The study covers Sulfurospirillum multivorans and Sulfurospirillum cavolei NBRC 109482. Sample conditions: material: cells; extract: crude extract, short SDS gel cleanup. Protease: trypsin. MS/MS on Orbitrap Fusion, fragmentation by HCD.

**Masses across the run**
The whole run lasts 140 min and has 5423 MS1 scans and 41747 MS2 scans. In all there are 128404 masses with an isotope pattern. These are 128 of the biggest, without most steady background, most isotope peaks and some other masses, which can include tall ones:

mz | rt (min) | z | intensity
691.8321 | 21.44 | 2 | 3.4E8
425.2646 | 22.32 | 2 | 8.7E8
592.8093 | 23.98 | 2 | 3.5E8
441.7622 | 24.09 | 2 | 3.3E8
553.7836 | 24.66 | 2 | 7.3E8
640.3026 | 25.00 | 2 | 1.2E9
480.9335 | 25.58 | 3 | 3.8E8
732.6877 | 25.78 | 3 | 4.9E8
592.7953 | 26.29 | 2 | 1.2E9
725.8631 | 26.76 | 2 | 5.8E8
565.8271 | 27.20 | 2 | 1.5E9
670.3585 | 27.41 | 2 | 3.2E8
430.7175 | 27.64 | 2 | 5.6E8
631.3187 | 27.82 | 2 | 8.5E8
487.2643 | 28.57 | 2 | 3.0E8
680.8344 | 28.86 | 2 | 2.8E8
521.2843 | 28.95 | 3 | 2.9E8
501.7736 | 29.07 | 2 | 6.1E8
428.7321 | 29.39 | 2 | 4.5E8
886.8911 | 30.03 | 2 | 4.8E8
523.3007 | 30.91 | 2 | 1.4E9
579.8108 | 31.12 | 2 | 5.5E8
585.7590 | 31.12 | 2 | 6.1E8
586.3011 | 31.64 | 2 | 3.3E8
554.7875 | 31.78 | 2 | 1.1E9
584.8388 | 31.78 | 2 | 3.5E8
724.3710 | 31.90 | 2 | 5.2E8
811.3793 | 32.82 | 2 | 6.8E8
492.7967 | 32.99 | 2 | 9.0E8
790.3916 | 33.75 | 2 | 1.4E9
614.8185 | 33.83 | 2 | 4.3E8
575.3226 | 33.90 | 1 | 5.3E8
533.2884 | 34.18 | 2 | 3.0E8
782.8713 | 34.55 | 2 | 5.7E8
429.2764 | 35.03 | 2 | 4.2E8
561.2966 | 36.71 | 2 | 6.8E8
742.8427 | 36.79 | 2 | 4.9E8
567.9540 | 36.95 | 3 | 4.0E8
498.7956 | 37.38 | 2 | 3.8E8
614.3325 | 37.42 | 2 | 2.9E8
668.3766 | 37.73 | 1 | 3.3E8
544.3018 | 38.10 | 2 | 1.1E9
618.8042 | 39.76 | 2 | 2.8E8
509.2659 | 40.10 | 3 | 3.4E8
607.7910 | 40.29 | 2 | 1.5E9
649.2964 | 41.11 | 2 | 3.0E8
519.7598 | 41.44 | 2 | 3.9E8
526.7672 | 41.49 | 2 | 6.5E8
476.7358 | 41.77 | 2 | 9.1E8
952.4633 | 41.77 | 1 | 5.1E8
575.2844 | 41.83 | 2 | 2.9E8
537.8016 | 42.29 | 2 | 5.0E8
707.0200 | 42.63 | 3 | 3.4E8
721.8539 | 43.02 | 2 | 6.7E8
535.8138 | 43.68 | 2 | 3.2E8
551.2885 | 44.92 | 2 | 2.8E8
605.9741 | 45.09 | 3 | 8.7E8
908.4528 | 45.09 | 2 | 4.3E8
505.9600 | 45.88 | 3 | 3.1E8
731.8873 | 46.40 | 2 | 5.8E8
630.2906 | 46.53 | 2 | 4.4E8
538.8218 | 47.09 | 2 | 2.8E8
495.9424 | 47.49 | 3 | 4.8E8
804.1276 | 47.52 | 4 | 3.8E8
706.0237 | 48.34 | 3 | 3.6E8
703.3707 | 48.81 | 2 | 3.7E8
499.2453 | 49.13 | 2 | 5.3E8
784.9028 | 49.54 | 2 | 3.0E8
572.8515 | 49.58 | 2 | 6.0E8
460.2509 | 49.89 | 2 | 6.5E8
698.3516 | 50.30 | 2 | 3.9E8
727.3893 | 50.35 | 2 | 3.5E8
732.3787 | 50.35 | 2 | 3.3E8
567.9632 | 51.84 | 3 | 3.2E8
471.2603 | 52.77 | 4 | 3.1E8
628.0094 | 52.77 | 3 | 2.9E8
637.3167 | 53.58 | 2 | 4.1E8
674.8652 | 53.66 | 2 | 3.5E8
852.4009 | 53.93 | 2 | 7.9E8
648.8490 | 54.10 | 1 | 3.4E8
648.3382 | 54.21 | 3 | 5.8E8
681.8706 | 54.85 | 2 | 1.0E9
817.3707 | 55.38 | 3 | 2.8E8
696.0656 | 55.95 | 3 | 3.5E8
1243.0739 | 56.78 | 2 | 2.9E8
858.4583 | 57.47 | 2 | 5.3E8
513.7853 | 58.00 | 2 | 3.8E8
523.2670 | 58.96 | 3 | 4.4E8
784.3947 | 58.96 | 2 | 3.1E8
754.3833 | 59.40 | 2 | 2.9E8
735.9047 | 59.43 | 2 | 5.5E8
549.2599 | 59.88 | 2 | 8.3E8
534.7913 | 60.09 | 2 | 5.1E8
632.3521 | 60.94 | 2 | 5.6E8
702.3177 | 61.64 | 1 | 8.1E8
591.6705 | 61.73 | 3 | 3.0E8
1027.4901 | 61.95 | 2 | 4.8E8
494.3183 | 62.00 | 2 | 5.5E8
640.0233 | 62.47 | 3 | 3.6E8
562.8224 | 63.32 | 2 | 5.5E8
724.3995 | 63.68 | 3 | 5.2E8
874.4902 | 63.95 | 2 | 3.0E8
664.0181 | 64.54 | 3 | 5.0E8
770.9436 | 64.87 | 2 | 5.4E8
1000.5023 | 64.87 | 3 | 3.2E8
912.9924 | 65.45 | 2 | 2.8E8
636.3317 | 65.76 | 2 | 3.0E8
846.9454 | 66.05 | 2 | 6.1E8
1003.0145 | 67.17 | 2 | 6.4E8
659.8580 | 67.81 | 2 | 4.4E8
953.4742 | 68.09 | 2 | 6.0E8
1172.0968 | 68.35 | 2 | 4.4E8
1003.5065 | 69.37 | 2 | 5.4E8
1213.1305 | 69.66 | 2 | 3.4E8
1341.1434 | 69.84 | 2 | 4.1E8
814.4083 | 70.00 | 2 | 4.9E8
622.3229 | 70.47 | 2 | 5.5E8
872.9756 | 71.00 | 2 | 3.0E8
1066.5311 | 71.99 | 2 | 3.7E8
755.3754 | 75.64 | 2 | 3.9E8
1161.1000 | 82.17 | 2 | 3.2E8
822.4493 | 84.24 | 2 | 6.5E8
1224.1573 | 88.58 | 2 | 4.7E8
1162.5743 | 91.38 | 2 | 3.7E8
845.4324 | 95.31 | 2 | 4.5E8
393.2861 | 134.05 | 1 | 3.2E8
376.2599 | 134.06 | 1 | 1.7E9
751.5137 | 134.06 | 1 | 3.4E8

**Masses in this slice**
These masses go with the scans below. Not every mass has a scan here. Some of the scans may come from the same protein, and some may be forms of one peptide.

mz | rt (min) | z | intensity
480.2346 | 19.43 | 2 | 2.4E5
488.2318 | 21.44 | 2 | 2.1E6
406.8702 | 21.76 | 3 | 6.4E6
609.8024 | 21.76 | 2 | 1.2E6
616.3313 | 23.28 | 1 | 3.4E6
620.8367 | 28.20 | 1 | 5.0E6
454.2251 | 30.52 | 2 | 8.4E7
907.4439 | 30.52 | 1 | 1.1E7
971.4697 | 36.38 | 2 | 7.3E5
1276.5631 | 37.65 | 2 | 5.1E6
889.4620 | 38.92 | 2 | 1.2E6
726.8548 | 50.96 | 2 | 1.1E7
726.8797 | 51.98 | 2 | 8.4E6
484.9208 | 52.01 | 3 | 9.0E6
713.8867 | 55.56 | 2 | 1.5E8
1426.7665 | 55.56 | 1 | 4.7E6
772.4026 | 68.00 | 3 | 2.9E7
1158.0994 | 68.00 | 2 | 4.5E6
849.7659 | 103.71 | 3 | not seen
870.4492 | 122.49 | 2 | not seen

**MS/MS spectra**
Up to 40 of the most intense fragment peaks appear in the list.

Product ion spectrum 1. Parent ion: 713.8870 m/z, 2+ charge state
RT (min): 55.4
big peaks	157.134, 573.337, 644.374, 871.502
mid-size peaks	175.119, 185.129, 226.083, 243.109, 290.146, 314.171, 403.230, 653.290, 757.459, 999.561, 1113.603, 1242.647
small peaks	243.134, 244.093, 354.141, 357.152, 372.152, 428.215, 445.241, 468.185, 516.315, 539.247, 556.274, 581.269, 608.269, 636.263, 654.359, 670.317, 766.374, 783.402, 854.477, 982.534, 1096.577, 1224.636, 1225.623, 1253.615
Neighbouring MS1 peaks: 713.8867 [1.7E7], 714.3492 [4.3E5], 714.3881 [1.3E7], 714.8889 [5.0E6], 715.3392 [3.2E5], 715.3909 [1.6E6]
Interpretation: ALENQNLAGILDR - 0.99
Identified fragments:
* 157.134 = a2
* 175.119 = y1
* 185.129 = b2
* 226.083 = EN-H2O internal
* 243.109 = NQ internal
* 243.134 = LE internal
* 244.093 = EN internal
* 290.146 = y2
* 314.171 = b3
* 354.141 = ENQ-H2O internal
* 357.152 = NQN internal
* 372.152 = ENQ internal
* 403.230 = y3
* 428.215 = b4
* 516.315 = y4
* 539.247 = b5-NH3
* 556.274 = b5
* 573.337 = y5
* 644.374 = y6
* 653.290 = b6-NH3
* 670.317 = b6
* 757.459 = y7
* 766.374 = b7-NH3
* 783.402 = b7
* 854.477 = y8-NH3
* 871.502 = y8
* 982.534 = y9-NH3
* 999.561 = y9
* 1096.577 = y10-NH3
* 1113.603 = y10
* 1224.636 = y11-H2O
* 1225.623 = y11-NH3
* 1242.647 = y11

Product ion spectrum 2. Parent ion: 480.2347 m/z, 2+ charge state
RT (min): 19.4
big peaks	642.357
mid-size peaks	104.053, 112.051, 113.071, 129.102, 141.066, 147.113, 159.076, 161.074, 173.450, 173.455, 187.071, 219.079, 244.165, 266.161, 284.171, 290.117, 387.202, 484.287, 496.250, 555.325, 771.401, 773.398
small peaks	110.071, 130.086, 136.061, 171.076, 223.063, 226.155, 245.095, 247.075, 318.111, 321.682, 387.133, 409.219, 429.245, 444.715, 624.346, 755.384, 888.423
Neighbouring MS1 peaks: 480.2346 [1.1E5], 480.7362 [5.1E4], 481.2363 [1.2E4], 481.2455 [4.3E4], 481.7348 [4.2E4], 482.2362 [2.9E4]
Interpretation: ADMSASIHK - 0.99
Identified fragments:
* 104.053 = imm(M)
* 110.071 = imm(H)
* 129.102 = y1-H2O
* 130.086 = y1-NH3
* 147.113 = y1
* 159.076 = a2
* 187.071 = b2
* 219.079 = MS internal
* 247.075 = DM internal
* 266.161 = y2-H2O
* 284.171 = y2
* 290.117 = a3
* 318.111 = b3
* 321.682 = y6^2
* 387.133 = b4-H2O
* 387.202 = y7^2
* 409.219 = ASIH internal
* 444.715 = y8^2
* 484.287 = y4
* 555.325 = y5
* 624.346 = y6-H2O
* 642.357 = y6
* 755.384 = y7-H2O
* 773.398 = y7
* 888.423 = y8

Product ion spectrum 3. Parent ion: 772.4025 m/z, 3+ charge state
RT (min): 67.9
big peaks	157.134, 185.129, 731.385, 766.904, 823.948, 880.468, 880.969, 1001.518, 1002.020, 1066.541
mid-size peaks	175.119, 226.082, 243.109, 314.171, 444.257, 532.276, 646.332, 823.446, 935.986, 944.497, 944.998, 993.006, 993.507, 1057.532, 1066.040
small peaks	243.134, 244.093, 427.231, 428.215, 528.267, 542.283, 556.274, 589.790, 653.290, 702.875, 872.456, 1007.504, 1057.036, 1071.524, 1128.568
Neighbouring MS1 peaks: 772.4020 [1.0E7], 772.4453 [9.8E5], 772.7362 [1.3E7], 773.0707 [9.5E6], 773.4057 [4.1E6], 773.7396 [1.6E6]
Compared with scan 1, this peptide measures about 888.43 Da heavier. The peaks in common include scan 1's b2, b3, b4, b5 and y1.
Interpretation: ALENQNLAGILDRWNYPATR - 0.99
Identified fragments:
* 157.134 = a2
* 175.119 = y1
* 185.129 = b2
* 226.082 = EN-H2O internal
* 243.109 = NQ internal
* 243.134 = LE internal
* 244.093 = EN internal
* 314.171 = b3
* 427.231 = y4-NH3
* 428.215 = b4
* 444.257 = y4
* 532.276 = y8^2
* 556.274 = b5
* 589.790 = y9^2
* 646.332 = y10^2
* 653.290 = b6-NH3
* 702.875 = y11^2
* 731.385 = y12^2
* 766.904 = y13^2
* 823.446 = y14^2
* 823.948 = y14^2 isotope
* 880.468 = y15^2
* 880.969 = y15^2 isotope
* 935.986 = y16-NH3^2
* 944.497 = y16^2
* 944.998 = y16^2 isotope
* 993.006 = y17-NH3^2
* 993.507 = y17-NH3^2 isotope
* 1001.518 = y17^2
* 1002.020 = y17^2 isotope
* 1057.036 = y18-H2O^2
* 1057.532 = y18-NH3^2
* 1066.040 = y18^2
* 1066.541 = y18^2 isotope

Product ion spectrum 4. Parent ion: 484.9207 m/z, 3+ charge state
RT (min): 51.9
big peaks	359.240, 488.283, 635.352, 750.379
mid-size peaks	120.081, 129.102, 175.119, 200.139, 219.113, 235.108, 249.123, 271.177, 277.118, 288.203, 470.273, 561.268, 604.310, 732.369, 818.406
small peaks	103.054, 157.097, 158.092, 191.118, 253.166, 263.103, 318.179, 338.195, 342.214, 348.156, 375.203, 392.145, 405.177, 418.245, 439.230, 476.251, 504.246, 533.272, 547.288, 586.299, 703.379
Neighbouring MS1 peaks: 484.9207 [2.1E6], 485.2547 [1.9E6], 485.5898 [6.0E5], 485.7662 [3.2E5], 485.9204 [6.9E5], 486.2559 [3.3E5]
Interpretation: AKAFEGVDFEALR - 0.98
Identified fragments:
* 120.081 = imm(F)
* 129.102 = GV-CO internal
* 157.097 = GV internal
* 158.092 = y1-NH3
* 175.119 = y1
* 191.118 = AF-CO internal
* 200.139 = b2
* 219.113 = AF internal
* 235.108 = DF-CO internal
* 249.123 = FE-CO internal
* 253.166 = b3-H2O
* 263.103 = DF internal
* 271.177 = b3
* 277.118 = FE internal
* 288.203 = y2
* 318.179 = y5^2
* 342.214 = y3-NH3
* 348.156 = AFE internal
* 359.240 = y3
* 392.145 = DFE internal
* 405.177 = AFEG internal
* 418.245 = b4
* 470.273 = y4-H2O
* 476.251 = KAFE internal
* 488.283 = y4
* 547.288 = b5
* 586.299 = b6-H2O
* 604.310 = b6
* 635.352 = y5
* 703.379 = b7
* 732.369 = y6-H2O
* 750.379 = y6
* 818.406 = b8

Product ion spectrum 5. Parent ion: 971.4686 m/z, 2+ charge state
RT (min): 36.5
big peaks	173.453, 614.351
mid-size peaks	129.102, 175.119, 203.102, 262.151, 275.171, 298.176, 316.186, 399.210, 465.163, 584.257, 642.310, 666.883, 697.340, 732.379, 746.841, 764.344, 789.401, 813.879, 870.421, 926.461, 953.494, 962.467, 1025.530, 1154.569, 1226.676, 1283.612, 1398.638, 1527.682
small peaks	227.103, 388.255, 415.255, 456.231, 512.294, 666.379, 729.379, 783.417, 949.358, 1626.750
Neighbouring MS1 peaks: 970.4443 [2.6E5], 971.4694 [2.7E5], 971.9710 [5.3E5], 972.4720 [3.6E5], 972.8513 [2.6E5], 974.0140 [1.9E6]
Interpretation: KDVDEAYM[Oxidation]NKVELESR - 0.60
Identified fragments:
* 175.119 = y1
* 227.103 = b2-NH3
* 262.151 = y2
* 732.379 = y6
* 962.467 = prec-H2O^2

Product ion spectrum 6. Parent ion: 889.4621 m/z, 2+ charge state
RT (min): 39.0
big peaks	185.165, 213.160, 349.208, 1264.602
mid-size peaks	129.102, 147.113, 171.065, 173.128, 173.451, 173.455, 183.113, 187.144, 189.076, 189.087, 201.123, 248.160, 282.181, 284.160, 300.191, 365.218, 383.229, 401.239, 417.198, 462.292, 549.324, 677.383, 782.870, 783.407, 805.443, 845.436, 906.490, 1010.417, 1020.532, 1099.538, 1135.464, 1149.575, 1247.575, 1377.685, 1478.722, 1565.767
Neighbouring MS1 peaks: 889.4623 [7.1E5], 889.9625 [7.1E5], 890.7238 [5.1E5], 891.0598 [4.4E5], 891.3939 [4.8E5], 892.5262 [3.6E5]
Interpretation: VLSTLDENTQQSITTK - 0.99
Identified fragments:
* 129.102 = y1-H2O
* 147.113 = y1
* 173.128 = LS-CO internal
* 183.113 = LS-H2O internal
* 185.165 = a2
* 189.087 = ST internal
* 201.123 = LS internal
* 213.160 = b2
* 248.160 = y2
* 282.181 = b3-H2O
* 300.191 = b3
* 349.208 = y3
* 383.229 = b4-H2O
* 401.239 = b4
* 417.198 = STLD internal
* 462.292 = y4
* 549.324 = y5
* 677.383 = y6
* 805.443 = y7
* 906.490 = y8
* 1020.532 = y9
* 1149.575 = y10
* 1247.575 = y11-NH3
* 1264.602 = y11
* 1377.685 = y12
* 1478.722 = y13
* 1565.767 = y14

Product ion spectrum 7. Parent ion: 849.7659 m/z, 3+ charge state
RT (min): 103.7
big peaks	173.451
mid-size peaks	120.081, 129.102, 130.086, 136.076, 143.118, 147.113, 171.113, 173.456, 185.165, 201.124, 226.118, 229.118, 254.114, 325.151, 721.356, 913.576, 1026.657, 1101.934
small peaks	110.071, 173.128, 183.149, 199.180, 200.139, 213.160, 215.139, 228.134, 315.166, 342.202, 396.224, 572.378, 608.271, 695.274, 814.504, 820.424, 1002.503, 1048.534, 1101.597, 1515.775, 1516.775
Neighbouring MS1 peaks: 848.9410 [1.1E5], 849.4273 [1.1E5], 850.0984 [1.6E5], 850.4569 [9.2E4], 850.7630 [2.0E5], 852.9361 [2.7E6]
Interpretation: DINDSYGHTMGDTILVELAQLIK as its M+1 isotope - 0.90
Identified fragments:
* 110.071 = imm(H)
* 129.102 = y1-H2O
* 130.086 = y1-NH3
* 136.076 = imm(Y)
* 147.113 = y1
* 201.124 = a2
* 229.118 = b2
* 315.166 = a3
* 325.151 = b3-H2O
* 342.202 = LVE internal
* 572.378 = y5
* 695.274 = b13-H2O^2
* 814.504 = y7
* 913.576 = y8
* 1026.657 = y9

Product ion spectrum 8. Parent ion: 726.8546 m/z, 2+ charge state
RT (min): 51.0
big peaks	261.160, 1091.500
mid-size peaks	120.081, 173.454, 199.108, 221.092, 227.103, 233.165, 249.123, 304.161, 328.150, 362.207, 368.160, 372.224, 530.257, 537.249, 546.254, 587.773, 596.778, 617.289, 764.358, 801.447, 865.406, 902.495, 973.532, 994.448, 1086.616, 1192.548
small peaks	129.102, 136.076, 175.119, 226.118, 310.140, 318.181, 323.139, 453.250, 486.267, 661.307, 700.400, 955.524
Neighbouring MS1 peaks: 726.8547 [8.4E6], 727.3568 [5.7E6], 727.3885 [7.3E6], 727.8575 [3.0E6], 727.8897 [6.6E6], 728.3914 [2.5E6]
Interpretation: IFTPETFSPEER - 0.99
Identified fragments:
* 120.081 = imm(F)
* 175.119 = y1
* 199.108 = TP internal
* 227.103 = PE internal
* 233.165 = a2
* 249.123 = FT internal
* 261.160 = b2
* 304.161 = y2
* 310.140 = TPE-H2O internal
* 328.150 = TPE internal
* 362.207 = b3
* 530.257 = y4
* 537.249 = y9-H2O^2
* 546.254 = y9^2
* 587.773 = y10-H2O^2
* 596.778 = y10^2
* 617.289 = y5
* 661.307 = y11-H2O^2
* 764.358 = y6
* 865.406 = y7
* 994.448 = y8
* 1091.500 = y9
* 1192.548 = y10
Further peaks fit a co-eluting peptide: YGFIATTTLNPQK (2+), giving b2 221.092, b3 368.160, y3 372.224, y4 486.267, y6 700.400, y7 801.447, y8 902.495, y9 973.532, y10 1086.616

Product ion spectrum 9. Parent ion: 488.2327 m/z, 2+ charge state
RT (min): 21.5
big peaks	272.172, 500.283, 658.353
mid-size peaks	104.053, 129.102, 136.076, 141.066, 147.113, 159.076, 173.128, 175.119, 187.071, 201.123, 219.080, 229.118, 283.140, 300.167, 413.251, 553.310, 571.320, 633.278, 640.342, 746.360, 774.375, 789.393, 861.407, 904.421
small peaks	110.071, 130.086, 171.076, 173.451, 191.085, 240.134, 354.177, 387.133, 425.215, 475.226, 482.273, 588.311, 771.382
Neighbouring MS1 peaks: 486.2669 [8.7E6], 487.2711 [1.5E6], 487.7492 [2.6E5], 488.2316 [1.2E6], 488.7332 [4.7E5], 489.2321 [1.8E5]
Compared with scan 2, this peptide measures about 16.00 Da heavier. Shared peaks include scan 2's b2 and y1. Shifted by that mass: scan 2's y2 to 300.167, y4 to 500.283, y5 to 571.320, y6 to 658.353, y7 to 789.393.
Interpretation: ADMSASIH[Oxidation]K - 0.90
Identified fragments:
* 104.053 = imm(M)
* 110.071 = imm(H)
* 129.102 = y1-H2O
* 130.086 = y1-NH3
* 147.113 = y1
* 159.076 = a2
* 173.128 = SI-CO internal
* 187.071 = b2
* 191.085 = MS-CO internal
* 201.123 = SI internal
* 219.080 = MS internal
* 283.140 = y2-NH3
* 300.167 = y2
* 354.177 = SIH[Oxidation] internal
* 387.133 = b4-H2O
* 413.251 = y3
* 425.215 = ASIH[Oxidation] internal
* 482.273 = y4-H2O
* 500.283 = y4
* 553.310 = y5-H2O
* 571.320 = y5
* 640.342 = y6-H2O
* 658.353 = y6
* 771.382 = y7-H2O
* 789.393 = y7
* 904.421 = y8

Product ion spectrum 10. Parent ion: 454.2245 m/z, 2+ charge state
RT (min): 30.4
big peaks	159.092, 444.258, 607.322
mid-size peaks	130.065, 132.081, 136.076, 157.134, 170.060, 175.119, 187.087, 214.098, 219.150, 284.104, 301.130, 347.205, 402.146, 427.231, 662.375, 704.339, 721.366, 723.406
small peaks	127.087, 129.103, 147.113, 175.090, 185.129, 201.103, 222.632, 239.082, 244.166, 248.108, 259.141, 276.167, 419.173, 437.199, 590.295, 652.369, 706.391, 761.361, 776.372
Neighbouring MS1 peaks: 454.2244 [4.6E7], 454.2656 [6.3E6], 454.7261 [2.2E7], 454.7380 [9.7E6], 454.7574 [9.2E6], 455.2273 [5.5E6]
Interpretation: WNYPATR - 0.99
Identified fragments:
* 136.076 = imm(Y)
* 159.092 = imm(W)
* 175.119 = y1
* 222.632 = y4^2
* 259.141 = y2-NH3
* 276.167 = y2
* 284.104 = b2-NH3
* 301.130 = b2
* 347.205 = y3
* 427.231 = y4-NH3
* 444.258 = y4
* 590.295 = y5-NH3
* 607.322 = y5
* 704.339 = y6-NH3
* 721.366 = y6

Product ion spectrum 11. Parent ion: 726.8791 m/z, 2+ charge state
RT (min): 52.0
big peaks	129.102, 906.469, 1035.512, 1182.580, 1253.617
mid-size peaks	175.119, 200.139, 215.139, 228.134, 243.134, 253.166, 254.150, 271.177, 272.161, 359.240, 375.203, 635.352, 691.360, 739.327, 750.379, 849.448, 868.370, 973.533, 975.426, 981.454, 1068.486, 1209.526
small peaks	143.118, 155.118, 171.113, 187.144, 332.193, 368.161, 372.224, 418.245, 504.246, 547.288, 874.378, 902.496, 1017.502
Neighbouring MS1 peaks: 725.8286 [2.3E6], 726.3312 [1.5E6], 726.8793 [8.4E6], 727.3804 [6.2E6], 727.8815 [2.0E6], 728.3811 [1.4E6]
Same neutral mass as scan 4, in a different charge state and at about the same time. The peaks in common include scan 4's b2, b3, b4, b5, y1, y3, y5 and y6.
Interpretation: AKAFEGVDFEALR - 0.99
Identified fragments:
* 175.119 = y1
* 200.139 = b2
* 253.166 = b3-H2O
* 254.150 = b3-NH3
* 271.177 = b3
* 359.240 = y3
* 418.245 = b4
* 547.288 = b5
* 635.352 = y5
* 691.360 = y12^2
* 750.379 = y6
* 849.448 = y7
* 906.469 = y8
* 1017.502 = y9-H2O
* 1035.512 = y9
* 1182.580 = y10
* 1253.617 = y11
Further peaks fit a co-eluting peptide: GLTLSLEYEDGQK (2+), giving b2 171.113, b3 272.161, y3 332.193, y6 739.327, y7 868.370, y8 981.454, y9 1068.486

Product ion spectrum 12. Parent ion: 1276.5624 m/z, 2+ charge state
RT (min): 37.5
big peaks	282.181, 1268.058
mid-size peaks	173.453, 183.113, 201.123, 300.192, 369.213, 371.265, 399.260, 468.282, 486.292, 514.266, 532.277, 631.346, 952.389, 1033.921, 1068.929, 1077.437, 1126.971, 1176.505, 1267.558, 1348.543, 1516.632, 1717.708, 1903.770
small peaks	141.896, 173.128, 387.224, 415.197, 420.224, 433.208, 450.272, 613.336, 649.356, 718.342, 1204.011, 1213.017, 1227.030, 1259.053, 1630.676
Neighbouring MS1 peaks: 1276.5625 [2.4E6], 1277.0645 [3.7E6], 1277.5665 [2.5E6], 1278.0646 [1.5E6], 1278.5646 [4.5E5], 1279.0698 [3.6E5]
Interpretation: unknown

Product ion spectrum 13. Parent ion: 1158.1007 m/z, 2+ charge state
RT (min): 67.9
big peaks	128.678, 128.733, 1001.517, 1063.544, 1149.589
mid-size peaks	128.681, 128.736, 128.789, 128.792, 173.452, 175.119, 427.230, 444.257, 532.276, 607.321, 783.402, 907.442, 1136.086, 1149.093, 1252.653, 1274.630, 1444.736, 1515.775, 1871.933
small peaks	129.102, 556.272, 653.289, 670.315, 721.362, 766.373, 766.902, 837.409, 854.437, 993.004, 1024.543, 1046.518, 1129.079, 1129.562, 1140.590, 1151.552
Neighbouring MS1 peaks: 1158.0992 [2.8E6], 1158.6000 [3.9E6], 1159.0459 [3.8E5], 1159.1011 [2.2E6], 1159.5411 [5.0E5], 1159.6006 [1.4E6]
Same neutral mass as scan 3, at another charge and at about the same time. Shared peaks include that scan's b5, y1, y4, y13^2 and y17^2.
Interpretation: ALENQNLAGILDRWNYPATR - 0.99
Identified fragments:
* 175.119 = y1
* 427.230 = y4-NH3
* 444.257 = y4
* 556.272 = b5
* 607.321 = y5
* 653.289 = b6-NH3
* 670.315 = b6
* 721.362 = y6
* 766.373 = b7-NH3
* 766.902 = y13^2
* 783.402 = b7
* 837.409 = b8-NH3
* 854.437 = b8
* 907.442 = y7
* 993.004 = y17-NH3^2
* 1001.517 = y17^2
* 1024.543 = b10
* 1046.518 = y8-NH3
* 1063.544 = y8
* 1149.093 = prec-H2O^2
* 1149.589 = prec-NH3^2
* 1252.653 = b12
* 1274.630 = y10-NH3
* 1444.736 = y12-NH3
* 1515.775 = y13-NH3
* 1871.933 = b16

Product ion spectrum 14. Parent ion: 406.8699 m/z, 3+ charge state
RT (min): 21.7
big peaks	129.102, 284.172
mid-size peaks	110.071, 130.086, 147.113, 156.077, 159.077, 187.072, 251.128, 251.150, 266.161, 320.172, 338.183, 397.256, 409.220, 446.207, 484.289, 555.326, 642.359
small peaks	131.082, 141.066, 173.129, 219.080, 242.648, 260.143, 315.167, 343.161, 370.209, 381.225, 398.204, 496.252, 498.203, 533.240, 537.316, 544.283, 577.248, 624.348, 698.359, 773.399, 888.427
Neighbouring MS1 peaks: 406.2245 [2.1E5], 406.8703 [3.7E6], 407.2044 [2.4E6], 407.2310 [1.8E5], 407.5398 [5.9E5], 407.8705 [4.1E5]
Against scan 2, this peptide measures about 259.13 Da heavier. Recurring here: that scan's y1, y2, y4, y5, y6, y7 and y8. Shifted by that mass: scan 2's b2 to 446.207 (b4 here), b3 to 577.248 (b5 here).
Interpretation: MKADMSASIHK - 0.99
Identified fragments:
* 110.071 = imm(H)
* 129.102 = y1-H2O
* 130.086 = y1-NH3
* 131.082 = SA-CO internal
* 141.066 = SA-H2O internal
* 147.113 = y1
* 159.077 = SA internal
* 187.072 = AD internal
* 219.080 = MS internal
* 242.648 = y4^2
* 251.150 = IH internal
* 260.143 = b2
* 266.161 = y2-H2O
* 284.172 = y2
* 315.167 = KAD internal
* 320.172 = SIH-H2O internal
* 338.183 = SIH internal
* 397.256 = y3
* 409.220 = ASIH internal
* 446.207 = b4
* 484.289 = y4
* 537.316 = y5-H2O
* 544.283 = y10^2
* 555.326 = y5
* 577.248 = b5
* 624.348 = y6-H2O
* 642.359 = y6
* 773.399 = y7
* 888.427 = y8

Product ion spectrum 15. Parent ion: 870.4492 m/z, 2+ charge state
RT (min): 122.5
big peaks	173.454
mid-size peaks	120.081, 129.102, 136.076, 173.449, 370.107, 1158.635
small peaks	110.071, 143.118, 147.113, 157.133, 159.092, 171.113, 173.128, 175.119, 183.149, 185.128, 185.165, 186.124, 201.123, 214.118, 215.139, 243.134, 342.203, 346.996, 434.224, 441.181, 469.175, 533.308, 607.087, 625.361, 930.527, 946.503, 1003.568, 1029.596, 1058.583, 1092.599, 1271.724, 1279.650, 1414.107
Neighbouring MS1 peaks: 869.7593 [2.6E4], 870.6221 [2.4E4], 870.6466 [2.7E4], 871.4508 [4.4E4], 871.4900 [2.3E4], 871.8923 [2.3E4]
Interpretation: no reliable match

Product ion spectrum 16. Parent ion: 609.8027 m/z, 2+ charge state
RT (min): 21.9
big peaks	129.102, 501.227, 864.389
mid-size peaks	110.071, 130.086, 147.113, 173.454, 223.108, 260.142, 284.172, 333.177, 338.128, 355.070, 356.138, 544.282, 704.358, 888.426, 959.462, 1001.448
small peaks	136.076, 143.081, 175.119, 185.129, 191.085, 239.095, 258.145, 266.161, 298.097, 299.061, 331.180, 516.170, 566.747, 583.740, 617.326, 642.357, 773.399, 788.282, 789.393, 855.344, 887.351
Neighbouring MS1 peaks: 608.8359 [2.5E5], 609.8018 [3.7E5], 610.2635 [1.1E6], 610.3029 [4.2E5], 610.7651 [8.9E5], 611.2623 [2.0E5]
The same neutral mass as scan 14, at another charge and at about the same time. Recurring here: scan 14's b2, y1, y2, y6, y7, y8 and y10^2.
Interpretation: MKADMSASIHK - 0.99
Identified fragments:
* 110.071 = imm(H)
* 129.102 = y1-H2O
* 130.086 = y1-NH3
* 147.113 = y1
* 260.142 = b2
* 266.161 = y2-H2O
* 284.172 = y2
* 331.180 = b3
* 544.282 = y10^2
* 642.357 = y6
* 773.399 = y7
* 888.426 = y8
* 959.462 = y9

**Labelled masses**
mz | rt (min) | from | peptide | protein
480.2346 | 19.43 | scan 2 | ADMSASIHK | Oxidoreductase, YkgE/YkgF-like (A0AA86ALB8)
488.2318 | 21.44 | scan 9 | ADMSASIH[Oxidation]K | Oxidoreductase, YkgE/YkgF-like (A0AA86ALB8)
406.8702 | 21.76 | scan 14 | MKADMSASIHK | Oxidoreductase, YkgE/YkgF-like (A0AA86ALB8)
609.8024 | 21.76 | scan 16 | MKADMSASIHK | Oxidoreductase, YkgE/YkgF-like (A0AA86ALB8)
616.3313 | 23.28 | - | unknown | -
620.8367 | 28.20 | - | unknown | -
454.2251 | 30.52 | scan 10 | WNYPATR | Oxidoreductase, YkgE/YkgF-like (A0AA86ALB8)
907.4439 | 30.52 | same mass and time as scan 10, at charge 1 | WNYPATR | Oxidoreductase, YkgE/YkgF-like (A0AA86ALB8)
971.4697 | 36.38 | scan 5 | KDVDEAYM[Oxidation]NKVELESR (uncertain) | -
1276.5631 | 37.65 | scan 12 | unknown | -
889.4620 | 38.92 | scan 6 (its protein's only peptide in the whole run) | VLSTLDENTQQSITTK | diguanylate cyclase (A0AA86E137) (rests on one peptide)
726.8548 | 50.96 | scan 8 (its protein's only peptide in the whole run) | IFTPETFSPEER | Superoxide reductase-like protein (A0AA86DY70) (rests on one peptide)
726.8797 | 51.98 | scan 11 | AKAFEGVDFEALR | Oxidoreductase, YkgE/YkgF-like (A0AA86ALB8)
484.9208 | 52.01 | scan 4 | AKAFEGVDFEALR | Oxidoreductase, YkgE/YkgF-like (A0AA86ALB8)
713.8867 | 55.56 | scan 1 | ALENQNLAGILDR | Oxidoreductase, YkgE/YkgF-like (A0AA86ALB8)
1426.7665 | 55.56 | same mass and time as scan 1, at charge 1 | ALENQNLAGILDR | Oxidoreductase, YkgE/YkgF-like (A0AA86ALB8)
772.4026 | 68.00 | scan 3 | ALENQNLAGILDRWNYPATR | Oxidoreductase, YkgE/YkgF-like (A0AA86ALB8)
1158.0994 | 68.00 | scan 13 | ALENQNLAGILDRWNYPATR | Oxidoreductase, YkgE/YkgF-like (A0AA86ALB8)
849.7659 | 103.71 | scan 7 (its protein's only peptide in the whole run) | DINDSYGHTMGDTILVELAQLIK as its M+1 isotope | diguanylate cyclase (A0AA86E137) (rests on one peptide)
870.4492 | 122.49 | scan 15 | unknown | -

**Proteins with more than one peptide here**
- Scans 1, 2, 3, 4, 9, 10, 11, 13, 14 and 16: 6 peptides of Oxidoreductase, YkgE/YkgF-like (SMUL_1318, A0AA86ALB8). These scans cover residues 1-44 of its 708 residues.
- Scans 6 and 7: 2 peptides of diguanylate cyclase (SMUL_0080, A0AA86E137). These scans cover residues 526-541 and 750-772 of its 863 residues.